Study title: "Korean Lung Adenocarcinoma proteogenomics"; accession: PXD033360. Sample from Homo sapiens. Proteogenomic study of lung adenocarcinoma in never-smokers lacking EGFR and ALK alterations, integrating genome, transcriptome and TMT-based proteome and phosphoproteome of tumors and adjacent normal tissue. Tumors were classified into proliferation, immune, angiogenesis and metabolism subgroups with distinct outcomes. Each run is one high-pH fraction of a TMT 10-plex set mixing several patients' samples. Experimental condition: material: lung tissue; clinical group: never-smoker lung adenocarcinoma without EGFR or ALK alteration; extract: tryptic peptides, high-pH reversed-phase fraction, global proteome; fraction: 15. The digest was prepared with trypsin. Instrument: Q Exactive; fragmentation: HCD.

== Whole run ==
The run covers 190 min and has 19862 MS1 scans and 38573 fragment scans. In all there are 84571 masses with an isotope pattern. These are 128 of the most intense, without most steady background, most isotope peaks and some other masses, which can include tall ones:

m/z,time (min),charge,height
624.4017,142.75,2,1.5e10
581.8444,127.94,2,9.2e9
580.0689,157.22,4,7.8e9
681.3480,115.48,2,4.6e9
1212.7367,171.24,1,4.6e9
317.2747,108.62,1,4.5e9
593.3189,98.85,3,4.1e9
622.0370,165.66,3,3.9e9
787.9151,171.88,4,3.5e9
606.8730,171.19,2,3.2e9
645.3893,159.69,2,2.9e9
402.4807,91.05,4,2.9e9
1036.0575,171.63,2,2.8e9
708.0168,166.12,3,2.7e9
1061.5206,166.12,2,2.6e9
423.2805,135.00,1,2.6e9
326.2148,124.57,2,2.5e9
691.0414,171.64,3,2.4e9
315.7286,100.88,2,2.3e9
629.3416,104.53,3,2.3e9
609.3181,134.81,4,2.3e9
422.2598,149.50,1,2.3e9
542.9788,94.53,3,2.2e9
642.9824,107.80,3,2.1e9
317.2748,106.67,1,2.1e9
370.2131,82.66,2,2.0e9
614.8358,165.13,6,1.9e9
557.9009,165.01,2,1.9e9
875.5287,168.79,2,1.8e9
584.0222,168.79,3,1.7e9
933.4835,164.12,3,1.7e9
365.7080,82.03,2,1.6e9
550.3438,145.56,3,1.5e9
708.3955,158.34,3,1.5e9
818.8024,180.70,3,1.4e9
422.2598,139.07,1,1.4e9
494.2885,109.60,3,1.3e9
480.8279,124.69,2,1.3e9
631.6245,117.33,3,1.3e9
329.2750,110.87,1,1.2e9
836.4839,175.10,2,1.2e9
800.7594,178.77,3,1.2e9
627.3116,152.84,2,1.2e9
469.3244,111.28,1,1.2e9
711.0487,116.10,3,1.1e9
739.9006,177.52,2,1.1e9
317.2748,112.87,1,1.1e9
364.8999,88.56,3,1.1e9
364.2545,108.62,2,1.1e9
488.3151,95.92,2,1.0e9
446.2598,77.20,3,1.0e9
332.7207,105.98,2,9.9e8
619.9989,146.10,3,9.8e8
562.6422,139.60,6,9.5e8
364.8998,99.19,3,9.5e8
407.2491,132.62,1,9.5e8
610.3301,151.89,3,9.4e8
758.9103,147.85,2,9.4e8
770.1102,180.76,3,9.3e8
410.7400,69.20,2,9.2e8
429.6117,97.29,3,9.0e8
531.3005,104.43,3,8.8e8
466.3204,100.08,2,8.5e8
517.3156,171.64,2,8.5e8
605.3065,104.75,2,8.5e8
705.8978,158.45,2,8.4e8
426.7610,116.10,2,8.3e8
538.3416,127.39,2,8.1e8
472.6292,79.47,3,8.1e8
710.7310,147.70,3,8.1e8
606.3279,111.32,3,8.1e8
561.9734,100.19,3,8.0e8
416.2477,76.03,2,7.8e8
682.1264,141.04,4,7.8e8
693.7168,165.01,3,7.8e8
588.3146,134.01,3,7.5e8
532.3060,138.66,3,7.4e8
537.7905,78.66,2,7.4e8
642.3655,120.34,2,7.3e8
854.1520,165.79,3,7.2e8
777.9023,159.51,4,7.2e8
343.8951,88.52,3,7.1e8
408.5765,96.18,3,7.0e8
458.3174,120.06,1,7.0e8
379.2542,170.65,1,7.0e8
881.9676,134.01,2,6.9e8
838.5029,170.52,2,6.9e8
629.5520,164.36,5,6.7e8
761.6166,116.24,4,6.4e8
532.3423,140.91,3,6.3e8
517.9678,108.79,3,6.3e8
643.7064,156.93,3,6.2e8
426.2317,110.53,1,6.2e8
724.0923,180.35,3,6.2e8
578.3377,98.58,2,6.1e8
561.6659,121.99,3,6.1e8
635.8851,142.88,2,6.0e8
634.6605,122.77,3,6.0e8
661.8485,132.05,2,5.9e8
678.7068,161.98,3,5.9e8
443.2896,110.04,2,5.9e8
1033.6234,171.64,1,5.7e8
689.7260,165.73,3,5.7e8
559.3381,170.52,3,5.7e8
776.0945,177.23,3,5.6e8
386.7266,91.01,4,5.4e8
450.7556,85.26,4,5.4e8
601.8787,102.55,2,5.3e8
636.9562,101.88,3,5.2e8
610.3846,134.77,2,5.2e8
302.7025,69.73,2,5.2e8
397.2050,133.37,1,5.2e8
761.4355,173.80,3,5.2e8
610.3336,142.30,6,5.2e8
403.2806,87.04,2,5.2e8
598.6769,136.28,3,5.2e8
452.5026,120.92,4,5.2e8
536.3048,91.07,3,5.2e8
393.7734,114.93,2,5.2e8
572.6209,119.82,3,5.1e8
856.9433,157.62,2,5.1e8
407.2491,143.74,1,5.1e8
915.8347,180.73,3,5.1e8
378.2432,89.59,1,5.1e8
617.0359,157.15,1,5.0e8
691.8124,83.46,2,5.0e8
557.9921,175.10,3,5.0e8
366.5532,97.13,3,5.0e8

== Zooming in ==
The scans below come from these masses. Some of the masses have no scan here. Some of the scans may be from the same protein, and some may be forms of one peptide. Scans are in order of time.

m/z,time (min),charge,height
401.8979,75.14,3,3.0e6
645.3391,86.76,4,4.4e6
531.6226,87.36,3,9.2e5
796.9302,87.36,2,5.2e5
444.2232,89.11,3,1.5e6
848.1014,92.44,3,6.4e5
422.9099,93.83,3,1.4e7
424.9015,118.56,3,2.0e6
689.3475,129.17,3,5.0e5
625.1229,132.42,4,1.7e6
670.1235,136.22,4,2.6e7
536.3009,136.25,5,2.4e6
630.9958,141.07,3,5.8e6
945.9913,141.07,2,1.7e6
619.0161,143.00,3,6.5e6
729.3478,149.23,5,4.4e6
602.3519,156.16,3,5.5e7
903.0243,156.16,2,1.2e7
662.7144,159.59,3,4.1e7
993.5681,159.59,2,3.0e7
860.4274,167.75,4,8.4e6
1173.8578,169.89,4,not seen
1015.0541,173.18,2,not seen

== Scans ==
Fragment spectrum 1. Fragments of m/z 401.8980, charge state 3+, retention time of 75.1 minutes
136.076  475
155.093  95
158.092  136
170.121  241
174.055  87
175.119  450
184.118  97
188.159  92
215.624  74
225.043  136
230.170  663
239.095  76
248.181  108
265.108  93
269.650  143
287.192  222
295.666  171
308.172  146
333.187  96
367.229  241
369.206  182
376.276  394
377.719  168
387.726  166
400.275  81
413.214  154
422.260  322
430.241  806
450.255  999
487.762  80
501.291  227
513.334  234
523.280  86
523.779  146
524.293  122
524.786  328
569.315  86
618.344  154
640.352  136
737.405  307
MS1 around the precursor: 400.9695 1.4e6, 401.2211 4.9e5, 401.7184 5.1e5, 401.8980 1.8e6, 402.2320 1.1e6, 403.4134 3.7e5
Assignment: [TMT6plex]-GYPARPSAR (0.99)
Protein: EMILIN-2 (EMILIN2, Q9BXX0)
Peaks accounted for: 136.08 (imm. Y), 158.09 (y1-NH3), 175.12 (y1), 215.62 (y4^2), 230.17 (tag ion), 287.19 (b1), 333.19 (y3), 369.21 (y7-NH3^2), 377.72 (y7^2), 387.73 (b5^2), 413.21 (y4-NH3), 422.26 (a2), 430.24 (y4), 450.26 (b2), 569.32 (y5-NH3), 618.34 (b4), 640.35 (y6-NH3), 737.41 (y7-NH3)

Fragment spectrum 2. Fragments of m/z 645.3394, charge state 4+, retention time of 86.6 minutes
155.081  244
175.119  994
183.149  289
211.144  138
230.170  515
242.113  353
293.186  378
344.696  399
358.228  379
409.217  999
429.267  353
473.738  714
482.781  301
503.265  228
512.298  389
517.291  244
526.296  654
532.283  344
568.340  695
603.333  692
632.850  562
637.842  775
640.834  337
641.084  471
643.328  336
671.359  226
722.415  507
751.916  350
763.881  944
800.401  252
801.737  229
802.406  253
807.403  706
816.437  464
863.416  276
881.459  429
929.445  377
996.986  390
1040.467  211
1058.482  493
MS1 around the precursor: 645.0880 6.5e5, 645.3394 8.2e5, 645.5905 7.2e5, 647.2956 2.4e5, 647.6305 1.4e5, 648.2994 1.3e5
Assignment: [TMT6plex]-QARPGPQSPGSPLEEERQTQR with an M+1 precursor (0.99)
Protein: Putative neutrophil cytosol factor 1B (NCF1B, A6NI72) (or a close relative)
Peaks accounted for: 155.08 (int. PG), 175.12 (y1), 183.15 (int. PL-CO), 211.14 (int. PL), 230.17 (tag ion), 242.11 (int. SPG), 293.19 (b3^2), 344.70 (y5^2), 358.23 (b1), 409.22 (y6^2), 429.27 (b2), 473.74 (y7^2), 482.78 (b7^2), 517.29 (b8-H2O^2), 526.30 (b8^2), 532.28 (y4), 568.34 (b3-NH3), 603.33 (b10^2), 637.84 (b11-H2O^2), 640.83 (prec-NH3^4), 641.08 (prec-NH3^4 isotope), 643.33 (y10^2), 671.36 (y5-NH3), 722.42 (b5-NH3), 751.92 (b13^2), 763.88 (y13^2), 800.40 (y6-NH3), 801.74 (b20^3), 807.40 (y14^2), 816.44 (b14^2), 929.45 (y7-NH3), 996.99 (y18^2), 1058.48 (y8-NH3)

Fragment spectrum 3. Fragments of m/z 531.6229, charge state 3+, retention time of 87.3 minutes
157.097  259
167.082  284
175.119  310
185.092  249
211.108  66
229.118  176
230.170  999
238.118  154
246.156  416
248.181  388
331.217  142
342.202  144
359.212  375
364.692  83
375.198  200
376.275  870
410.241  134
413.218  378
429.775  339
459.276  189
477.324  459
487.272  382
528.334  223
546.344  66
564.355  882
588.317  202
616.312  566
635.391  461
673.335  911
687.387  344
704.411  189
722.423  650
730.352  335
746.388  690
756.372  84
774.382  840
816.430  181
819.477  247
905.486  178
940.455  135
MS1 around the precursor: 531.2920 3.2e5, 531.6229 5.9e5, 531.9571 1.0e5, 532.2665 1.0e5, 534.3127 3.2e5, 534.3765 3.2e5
Assignment: [TMT6plex]-EQEGTPSASTK[TMT6plex] (0.99)
Protein: Caskin-2 (CASKIN2, Q8WXE0)
Peaks accounted for: 157.10 (int. PS-CO), 167.08 (int. PS-H2O), 185.09 (int. PS), 230.17 (tag ion), 331.22 (a1), 359.21 (b1), 376.28 (y1), 410.24 (y6^2), 459.28 (a2), 477.32 (y2), 487.27 (b2), 546.34 (y3-H2O), 564.36 (y3), 588.32 (a3), 616.31 (b3), 635.39 (y4), 673.34 (b4), 704.41 (y5-H2O), 722.42 (y5), 746.39 (a5), 756.37 (b5-H2O), 774.38 (b5), 819.48 (y6), 940.46 (b7-H2O)

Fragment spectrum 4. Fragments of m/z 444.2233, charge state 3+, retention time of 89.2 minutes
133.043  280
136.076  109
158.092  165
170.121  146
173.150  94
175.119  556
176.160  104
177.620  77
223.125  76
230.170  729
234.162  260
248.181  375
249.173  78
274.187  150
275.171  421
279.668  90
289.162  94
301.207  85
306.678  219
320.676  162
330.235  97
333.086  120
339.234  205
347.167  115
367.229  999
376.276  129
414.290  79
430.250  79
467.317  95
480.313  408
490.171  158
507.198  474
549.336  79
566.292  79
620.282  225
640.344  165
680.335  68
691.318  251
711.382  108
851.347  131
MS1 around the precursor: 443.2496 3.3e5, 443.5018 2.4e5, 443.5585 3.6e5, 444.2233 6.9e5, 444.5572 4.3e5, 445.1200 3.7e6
Assignment: [TMT6plex]-HIC[Carbamidomethyl]AIC[Carbamidomethyl]GDR (0.99)
Protein: Retinoic acid receptor RXR-gamma (RXRG, P48443) (or a close relative)
Peaks accounted for: 133.04 (imm. C(cam)), 158.09 (y1-NH3), 175.12 (y1), 230.17 (tag ion), 320.68 (b3^2), 333.09 (int. C[Carbamidomethyl]GD), 339.23 (a1), 347.17 (y3), 367.23 (b1), 480.31 (b2), 490.17 (y4-NH3), 507.20 (y4), 620.28 (y5), 640.34 (b3), 691.32 (y6), 711.38 (b4), 851.35 (y7)

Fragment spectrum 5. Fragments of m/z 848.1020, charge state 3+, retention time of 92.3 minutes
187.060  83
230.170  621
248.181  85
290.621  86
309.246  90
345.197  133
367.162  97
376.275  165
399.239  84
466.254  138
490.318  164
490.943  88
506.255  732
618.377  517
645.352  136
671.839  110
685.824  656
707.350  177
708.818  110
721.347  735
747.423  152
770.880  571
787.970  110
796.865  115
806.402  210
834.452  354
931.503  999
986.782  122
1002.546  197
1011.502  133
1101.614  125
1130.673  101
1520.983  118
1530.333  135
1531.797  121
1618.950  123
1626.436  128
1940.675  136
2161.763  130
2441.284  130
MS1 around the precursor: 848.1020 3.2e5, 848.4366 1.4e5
Assignment: [TMT6plex]-DSGRPPGDSSGQAVAPSEGANK[TMT6plex] (0.99)
Protein: Rho guanine nucleotide exchange factor 5 (ARHGEF5, Q12774)
Peaks accounted for: 230.17 (tag ion), 345.20 (b1), 367.16 (int. PPGD), 376.28 (y1), 466.25 (y7^2), 490.32 (y2), 506.26 (b8^2), 618.38 (y4), 645.35 (b4), 685.82 (b12^2), 721.35 (b13^2), 747.42 (y5), 770.88 (b14^2), 806.40 (b15^2), 834.45 (y6), 931.50 (y7), 1002.55 (y8), 1011.50 (b8), 1101.61 (y9), 1531.80 (y14)

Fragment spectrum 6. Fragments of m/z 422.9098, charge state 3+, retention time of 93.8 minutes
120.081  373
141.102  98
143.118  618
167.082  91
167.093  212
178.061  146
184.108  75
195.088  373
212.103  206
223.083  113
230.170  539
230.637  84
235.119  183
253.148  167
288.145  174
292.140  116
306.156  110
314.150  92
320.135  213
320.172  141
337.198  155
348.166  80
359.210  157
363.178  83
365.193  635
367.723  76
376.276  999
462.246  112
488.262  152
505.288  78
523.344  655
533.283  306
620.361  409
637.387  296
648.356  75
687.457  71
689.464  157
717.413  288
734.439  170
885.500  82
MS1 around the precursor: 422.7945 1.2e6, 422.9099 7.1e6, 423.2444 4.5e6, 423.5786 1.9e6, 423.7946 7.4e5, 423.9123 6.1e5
Assignment: not identified

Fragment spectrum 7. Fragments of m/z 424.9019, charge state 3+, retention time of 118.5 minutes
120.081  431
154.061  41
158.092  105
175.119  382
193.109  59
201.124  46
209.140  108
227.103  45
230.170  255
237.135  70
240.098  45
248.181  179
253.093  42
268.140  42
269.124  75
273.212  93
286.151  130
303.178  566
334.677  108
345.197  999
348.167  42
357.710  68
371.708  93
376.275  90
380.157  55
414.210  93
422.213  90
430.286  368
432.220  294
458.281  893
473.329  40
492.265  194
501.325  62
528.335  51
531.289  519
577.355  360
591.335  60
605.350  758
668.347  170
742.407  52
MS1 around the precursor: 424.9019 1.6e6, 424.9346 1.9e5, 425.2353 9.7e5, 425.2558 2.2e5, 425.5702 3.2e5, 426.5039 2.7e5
Assignment: [TMT6plex]-DLFHVEQR (0.99)
Protein: Girdin (CCDC88A, Q3V6T2)
Peaks accounted for: 120.08 (imm. F), 158.09 (y1-NH3), 175.12 (y1), 209.14 (int. HV-CO), 230.17 (tag ion), 237.14 (int. HV), 286.15 (y2-NH3), 303.18 (y2), 334.68 (y5^2), 345.20 (b1), 371.71 (b4^2), 414.21 (y3-H2O), 430.29 (a2), 432.22 (y3), 458.28 (b2), 531.29 (y4), 577.36 (a3), 605.35 (b3), 668.35 (y5), 742.41 (b4)

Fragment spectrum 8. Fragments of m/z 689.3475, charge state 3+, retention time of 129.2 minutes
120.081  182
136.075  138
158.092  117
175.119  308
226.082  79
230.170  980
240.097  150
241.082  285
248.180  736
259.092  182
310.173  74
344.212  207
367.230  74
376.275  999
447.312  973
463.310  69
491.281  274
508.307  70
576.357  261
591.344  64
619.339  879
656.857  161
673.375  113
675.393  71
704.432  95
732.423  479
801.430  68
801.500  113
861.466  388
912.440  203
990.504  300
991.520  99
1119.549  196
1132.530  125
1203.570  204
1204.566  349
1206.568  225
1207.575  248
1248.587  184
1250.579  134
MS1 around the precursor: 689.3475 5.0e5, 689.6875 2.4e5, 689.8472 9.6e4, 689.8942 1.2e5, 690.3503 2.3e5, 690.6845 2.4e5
Assignment: [TMT6plex]-NFQLEEEEQNEAK[TMT6plex] (0.90)
Protein: NEDD8 ultimate buster 1 (NUB1, Q9Y5A7)
Peaks accounted for: 120.08 (imm. F), 230.17 (tag ion), 241.08 (int. EE-H2O), 259.09 (int. EE), 344.21 (b1), 376.28 (y1), 447.31 (y2), 491.28 (b2), 576.36 (y3), 591.34 (a3), 619.34 (b3), 673.38 (y4-NH3), 704.43 (a4), 732.42 (b4), 801.43 (y5-NH3), 861.47 (b5), 990.50 (b6), 1119.55 (b7), 1248.59 (b8)

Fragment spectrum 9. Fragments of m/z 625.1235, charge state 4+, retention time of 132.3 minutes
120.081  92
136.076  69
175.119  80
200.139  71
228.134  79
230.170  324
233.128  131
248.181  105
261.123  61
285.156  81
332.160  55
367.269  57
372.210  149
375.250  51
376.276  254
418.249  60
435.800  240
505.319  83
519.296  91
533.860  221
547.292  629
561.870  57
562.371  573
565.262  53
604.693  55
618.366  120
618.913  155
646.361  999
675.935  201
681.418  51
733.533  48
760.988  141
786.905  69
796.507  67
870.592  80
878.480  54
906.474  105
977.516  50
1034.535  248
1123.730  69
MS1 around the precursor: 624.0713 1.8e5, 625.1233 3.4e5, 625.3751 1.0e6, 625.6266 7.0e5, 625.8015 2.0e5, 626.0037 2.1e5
Assignment: [TMT6plex]-TSEVPYAGINIGPVHK[TMT6plex]K[TMT6plex] (0.99)
Protein: Eukaryotic translation initiation factor 5B (EIF5B, O60841)
Peaks accounted for: 136.08 (imm. Y), 200.14 (int. IN-CO), 228.13 (int. IN), 230.17 (tag ion), 233.13 (int. PY-CO), 261.12 (int. PY), 285.16 (int. GIN), 332.16 (int. PYA), 367.27 (y2^2), 375.25 (y6^3), 376.28 (y1), 418.25 (b2), 435.80 (y3^2), 519.30 (a3), 533.86 (y5^2), 547.29 (b3), 562.37 (y6^2), 618.37 (a4), 618.91 (y7^2), 646.36 (b4), 675.94 (y8^2), 733.53 (y2), 760.99 (y10^2), 796.51 (y11^2), 870.59 (y3), 878.48 (a6), 906.47 (b6), 977.52 (b7), 1034.54 (b8), 1123.73 (y6)

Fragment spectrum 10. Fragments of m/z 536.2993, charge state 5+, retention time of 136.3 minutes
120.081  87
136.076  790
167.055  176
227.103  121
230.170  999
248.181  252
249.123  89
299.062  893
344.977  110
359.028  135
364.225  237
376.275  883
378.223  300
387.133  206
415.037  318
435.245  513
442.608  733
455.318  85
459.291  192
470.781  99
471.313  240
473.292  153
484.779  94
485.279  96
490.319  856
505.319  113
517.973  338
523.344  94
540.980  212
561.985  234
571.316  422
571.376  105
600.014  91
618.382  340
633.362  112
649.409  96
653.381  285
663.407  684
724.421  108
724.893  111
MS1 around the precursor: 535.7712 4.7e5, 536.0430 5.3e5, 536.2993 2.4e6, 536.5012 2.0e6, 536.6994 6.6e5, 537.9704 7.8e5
Assignment: [TMT6plex]-LQFHNVK[TMT6plex]PEC[Carbamidomethyl]LEAYNK[TMT6plex] (0.99)
Protein: Protein NipSnap homolog 2 (NIPSNAP2, O75323)
Peaks accounted for: 120.08 (imm. F), 136.08 (imm. Y), 227.10 (int. PE), 230.17 (tag ion), 376.28 (y1), 378.22 (b4^2), 387.13 (int. PEC[Carbamidomethyl]), 435.25 (b5^2), 442.61 (b7^3), 455.32 (int. K[TMT6plex]P), 471.31 (b2), 473.29 (y2-NH3), 484.78 (b6^2), 485.28 (b6^2 isotope), 490.32 (y2), 517.97 (b9^3), 571.32 (b10^3), 571.38 (int. NVK[TMT6plex]), 618.38 (b3), 653.38 (y3), 663.41 (b7^2), 724.42 (y4)

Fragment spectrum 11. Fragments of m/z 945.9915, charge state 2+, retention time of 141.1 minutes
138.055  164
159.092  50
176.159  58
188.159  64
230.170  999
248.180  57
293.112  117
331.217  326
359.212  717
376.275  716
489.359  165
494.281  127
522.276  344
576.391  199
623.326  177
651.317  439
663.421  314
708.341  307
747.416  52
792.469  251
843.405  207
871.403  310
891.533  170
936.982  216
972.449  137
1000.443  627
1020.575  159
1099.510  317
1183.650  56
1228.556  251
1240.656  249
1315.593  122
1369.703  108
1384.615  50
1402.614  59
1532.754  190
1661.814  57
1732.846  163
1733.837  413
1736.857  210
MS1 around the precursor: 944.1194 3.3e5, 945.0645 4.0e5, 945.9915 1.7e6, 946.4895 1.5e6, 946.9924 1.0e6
Assignment: [TMT6plex]-EYEGYEVESSLK[TMT6plex] (0.99)
Protein: Melanoma inhibitory activity protein 2 (MIA2, Q96PC5) (or a close relative)
Peaks accounted for: 230.17 (tag ion), 293.11 (int. YE), 331.22 (a1), 359.21 (b1), 376.28 (y1), 489.36 (y2), 494.28 (a2), 522.28 (b2), 576.39 (y3), 623.33 (a3), 651.32 (b3), 663.42 (y4), 708.34 (b4), 792.47 (y5), 843.41 (a5), 871.40 (b5), 891.53 (y6), 936.98 (prec-H2O^2), 972.45 (a6), 1000.44 (b6), 1020.58 (y7), 1099.51 (b7), 1183.65 (y8), 1228.56 (b8), 1240.66 (y9), 1315.59 (b9), 1369.70 (y10), 1384.62 (b10-H2O), 1402.61 (b10), 1532.75 (y11)

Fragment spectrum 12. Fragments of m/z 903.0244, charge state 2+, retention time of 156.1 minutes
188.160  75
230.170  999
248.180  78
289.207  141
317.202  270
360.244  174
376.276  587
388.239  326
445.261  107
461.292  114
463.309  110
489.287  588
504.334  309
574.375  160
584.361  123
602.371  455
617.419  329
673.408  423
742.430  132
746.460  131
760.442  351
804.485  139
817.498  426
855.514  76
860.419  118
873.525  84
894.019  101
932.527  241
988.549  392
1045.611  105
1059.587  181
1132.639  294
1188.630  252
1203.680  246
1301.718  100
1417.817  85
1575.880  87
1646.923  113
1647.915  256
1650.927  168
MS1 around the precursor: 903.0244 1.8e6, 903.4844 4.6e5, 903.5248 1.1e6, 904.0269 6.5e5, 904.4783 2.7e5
Assignment: [TMT6plex]-SATLASIDAELQK[TMT6plex] (0.99)
Protein: Kinesin-1 heavy chain (KIF5B, P33176)
Peaks accounted for: 230.17 (tag ion), 289.21 (a1), 317.20 (b1), 360.24 (a2), 376.28 (y1), 388.24 (b2), 461.29 (a3), 489.29 (b3), 504.33 (y2), 574.38 (a4), 584.36 (b4-H2O), 602.37 (b4), 617.42 (y3), 673.41 (b5), 742.43 (b6-H2O), 746.46 (y4), 760.44 (b6), 817.50 (y5), 855.51 (b7-H2O), 873.53 (b7), 894.02 (prec-H2O^2), 932.53 (y6), 988.55 (b8), 1045.61 (y7), 1059.59 (b9), 1132.64 (y8), 1188.63 (b10), 1203.68 (y9), 1301.72 (b11), 1417.82 (y11)

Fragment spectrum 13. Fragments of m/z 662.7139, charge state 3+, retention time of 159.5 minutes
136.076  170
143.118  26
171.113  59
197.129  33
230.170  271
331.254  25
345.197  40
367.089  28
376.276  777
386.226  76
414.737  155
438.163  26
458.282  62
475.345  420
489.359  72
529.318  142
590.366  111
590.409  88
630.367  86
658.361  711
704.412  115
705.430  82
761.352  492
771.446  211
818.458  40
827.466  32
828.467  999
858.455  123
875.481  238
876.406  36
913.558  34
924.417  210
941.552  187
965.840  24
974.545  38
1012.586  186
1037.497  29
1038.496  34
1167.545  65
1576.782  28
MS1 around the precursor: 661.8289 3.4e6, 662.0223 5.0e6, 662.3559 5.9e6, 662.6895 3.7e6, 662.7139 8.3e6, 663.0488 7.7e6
Assignment: [TMT6plex]-DLAEIGIAVGNNDVK[TMT6plex] (0.99)
Protein: Kinesin-1 heavy chain (KIF5B, P33176)
Peaks accounted for: 143.12 (int. IG-CO), 171.11 (int. IG), 230.17 (tag ion), 345.20 (b1), 376.28 (y1), 458.28 (b2), 475.35 (y2), 529.32 (b3), 590.37 (y3), 630.37 (a4), 658.36 (b4), 704.41 (y4), 771.45 (b5), 818.46 (y5), 828.47 (b6), 858.46 (y6-NH3), 875.48 (y6), 913.56 (a7), 941.55 (b7), 974.55 (y7), 1012.59 (b8)

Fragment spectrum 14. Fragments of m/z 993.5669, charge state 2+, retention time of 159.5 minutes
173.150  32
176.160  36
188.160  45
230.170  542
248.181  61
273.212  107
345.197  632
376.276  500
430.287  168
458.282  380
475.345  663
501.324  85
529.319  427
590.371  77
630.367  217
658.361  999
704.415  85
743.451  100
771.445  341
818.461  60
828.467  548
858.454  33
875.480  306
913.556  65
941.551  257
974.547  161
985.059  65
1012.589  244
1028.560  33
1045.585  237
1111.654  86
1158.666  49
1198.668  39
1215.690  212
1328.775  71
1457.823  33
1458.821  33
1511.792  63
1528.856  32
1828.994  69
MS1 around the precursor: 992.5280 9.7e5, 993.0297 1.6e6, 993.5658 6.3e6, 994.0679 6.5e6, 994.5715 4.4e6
Same neutral mass as scan 13, in a different charge state and at about the same time. Recurring here: that scan's b8, y1, y2, y3, y4, y5, y6 and y7.
Assignment: [TMT6plex]-DLAEIGIAVGNNDVK[TMT6plex] (0.99)
Protein: Kinesin-1 heavy chain (KIF5B, P33176)
Peaks accounted for: 230.17 (tag ion), 345.20 (b1), 376.28 (y1), 430.29 (a2), 458.28 (b2), 475.35 (y2), 501.32 (a3), 529.32 (b3), 590.37 (y3), 630.37 (a4), 658.36 (b4), 704.42 (y4), 743.45 (a5), 771.45 (b5), 818.46 (y5), 828.47 (b6), 858.45 (y6-NH3), 875.48 (y6), 913.56 (a7), 941.55 (b7), 974.55 (y7), 985.06 (prec-NH3^2), 1012.59 (b8), 1028.56 (y8-NH3), 1045.59 (y8), 1111.65 (b9), 1158.67 (y9), 1198.67 (y10-NH3), 1215.69 (y10), 1328.78 (y11), 1457.82 (y12), 1458.82 (y12 isotope), 1511.79 (b13), 1528.86 (y13)

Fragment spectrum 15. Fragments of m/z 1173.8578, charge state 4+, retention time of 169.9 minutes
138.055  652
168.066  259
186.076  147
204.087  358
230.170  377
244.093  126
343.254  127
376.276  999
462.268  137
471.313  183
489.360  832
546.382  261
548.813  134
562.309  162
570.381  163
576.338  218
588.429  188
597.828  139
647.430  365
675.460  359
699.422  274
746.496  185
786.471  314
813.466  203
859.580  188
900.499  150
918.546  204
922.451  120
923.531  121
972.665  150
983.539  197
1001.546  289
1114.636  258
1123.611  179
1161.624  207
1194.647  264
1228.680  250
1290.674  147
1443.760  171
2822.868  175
Assignment: [TMT6plex]-LQVENSTLNSQSTSLMN[Deamidated]QNAQLLIQQSSLENENESVIK[TMT6plex] with an M+1 precursor (0.25); [TMT6plex]-LQVENSTLNSQSTSLMNQN[Deamidated]AQLLIQQSSLENENESVIK[TMT6plex] with an M+1 precursor (0.25); [TMT6plex]-LQVENSTLNSQSTSLMNQNAQLLIQ[Deamidated]QSSLENENESVIK[TMT6plex] with an M+1 precursor (0.05); [TMT6plex]-LQVENSTLNSQSTSLMNQNAQLLIQQ[Deamidated]SSLENENESVIK[TMT6plex] with an M+1 precursor (0.05)
Protein: Girdin (CCDC88A, Q3V6T2), if the peptide is right
Peaks accounted for (first sequence): 230.17 (tag ion), 244.09 (int. EN), 343.25 (b1), 376.28 (y1), 471.31 (b2), 489.36 (y2), 570.38 (b3), 588.43 (y3), 675.46 (y4), 699.42 (b4), 813.47 (b5), 900.50 (b6), 918.55 (y6), 983.54 (b7-H2O), 1001.55 (b7), 1114.64 (b8), 1161.62 (y8), 1228.68 (b9), 1290.67 (y9), 1443.76 (b11)

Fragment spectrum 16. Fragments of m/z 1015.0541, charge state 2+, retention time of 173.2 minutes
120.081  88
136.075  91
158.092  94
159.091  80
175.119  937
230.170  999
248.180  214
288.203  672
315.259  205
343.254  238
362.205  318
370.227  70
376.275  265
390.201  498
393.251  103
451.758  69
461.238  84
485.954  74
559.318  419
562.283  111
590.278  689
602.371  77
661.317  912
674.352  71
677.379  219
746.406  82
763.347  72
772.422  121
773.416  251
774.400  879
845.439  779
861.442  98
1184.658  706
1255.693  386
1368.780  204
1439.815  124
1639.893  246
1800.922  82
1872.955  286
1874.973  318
Assignment: [TMT6plex]-C[Carbamidomethyl]AEALAPLLSSLNVADR (0.99)
Protein: Serine/threonine-protein phosphatase 6 regulatory ankyrin repeat subunit C (ANKRD52, Q8NB46)
Peaks accounted for: 158.09 (y1-NH3), 175.12 (y1), 230.17 (tag ion), 362.21 (a1), 390.20 (b1), 461.24 (b2), 562.28 (a3), 590.28 (b3), 661.32 (b4), 746.41 (a5), 774.40 (b5), 845.44 (b6), 861.44 (y8), 1184.66 (y11), 1255.69 (b10), 1368.78 (y13), 1439.82 (y14), 1639.89 (y16)

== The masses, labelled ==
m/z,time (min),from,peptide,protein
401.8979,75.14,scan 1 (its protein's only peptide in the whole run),[TMT6plex]-GYPARPSAR,EMILIN2 (rests on one peptide)
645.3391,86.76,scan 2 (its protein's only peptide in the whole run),[TMT6plex]-QARPGPQSPGSPLEEERQTQR with an M+1 precursor,NCF1B (or a close relative) (rests on one peptide)
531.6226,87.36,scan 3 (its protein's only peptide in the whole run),[TMT6plex]-EQEGTPSASTK[TMT6plex],CASKIN2 (rests on one peptide)
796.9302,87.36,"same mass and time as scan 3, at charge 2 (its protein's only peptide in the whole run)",[TMT6plex]-EQEGTPSASTK[TMT6plex],CASKIN2 (rests on one peptide)
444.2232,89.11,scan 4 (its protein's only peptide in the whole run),[TMT6plex]-HIC[Carbamidomethyl]AIC[Carbamidomethyl]GDR,RXRG (or a close relative) (rests on one peptide)
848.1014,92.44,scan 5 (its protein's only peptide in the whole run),[TMT6plex]-DSGRPPGDSSGQAVAPSEGANK[TMT6plex],ARHGEF5 (rests on one peptide)
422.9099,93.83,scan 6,unknown,-
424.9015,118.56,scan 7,[TMT6plex]-DLFHVEQR,CCDC88A
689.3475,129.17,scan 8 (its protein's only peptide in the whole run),[TMT6plex]-NFQLEEEEQNEAK[TMT6plex],NUB1 (rests on one peptide)
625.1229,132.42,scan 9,[TMT6plex]-TSEVPYAGINIGPVHK[TMT6plex]K[TMT6plex],EIF5B
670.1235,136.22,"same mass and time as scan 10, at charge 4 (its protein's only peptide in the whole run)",[TMT6plex]-LQFHNVK[TMT6plex]PEC[Carbamidomethyl]LEAYNK[TMT6plex],NIPSNAP2 (rests on one peptide)
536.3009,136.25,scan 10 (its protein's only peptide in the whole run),[TMT6plex]-LQFHNVK[TMT6plex]PEC[Carbamidomethyl]LEAYNK[TMT6plex],NIPSNAP2 (rests on one peptide)
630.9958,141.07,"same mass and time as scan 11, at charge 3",[TMT6plex]-EYEGYEVESSLK[TMT6plex],MIA2 (or a close relative)
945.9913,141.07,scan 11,[TMT6plex]-EYEGYEVESSLK[TMT6plex],MIA2 (or a close relative)
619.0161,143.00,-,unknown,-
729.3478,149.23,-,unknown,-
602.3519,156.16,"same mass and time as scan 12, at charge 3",[TMT6plex]-SATLASIDAELQK[TMT6plex],KIF5B
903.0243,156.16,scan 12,[TMT6plex]-SATLASIDAELQK[TMT6plex],KIF5B
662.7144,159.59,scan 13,[TMT6plex]-DLAEIGIAVGNNDVK[TMT6plex],KIF5B
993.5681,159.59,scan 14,[TMT6plex]-DLAEIGIAVGNNDVK[TMT6plex],KIF5B
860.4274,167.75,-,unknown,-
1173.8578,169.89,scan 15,[TMT6plex]-LQVENSTLNSQSTSLMN[Deamidated]QNAQLLIQQSSLENENESVIK[TMT6plex] with an M+1 precursor (only a guess),"CCDC88A, if the peptide is right"
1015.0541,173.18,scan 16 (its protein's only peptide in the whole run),[TMT6plex]-C[Carbamidomethyl]AEALAPLLSSLNVADR,ANKRD52 (rests on one peptide)

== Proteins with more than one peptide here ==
- Scans 12, 13 and 14: 2 peptides of Kinesin-1 heavy chain (KIF5B, P33176). These scans cover residues 527-539 and 561-575 of its 963 residues.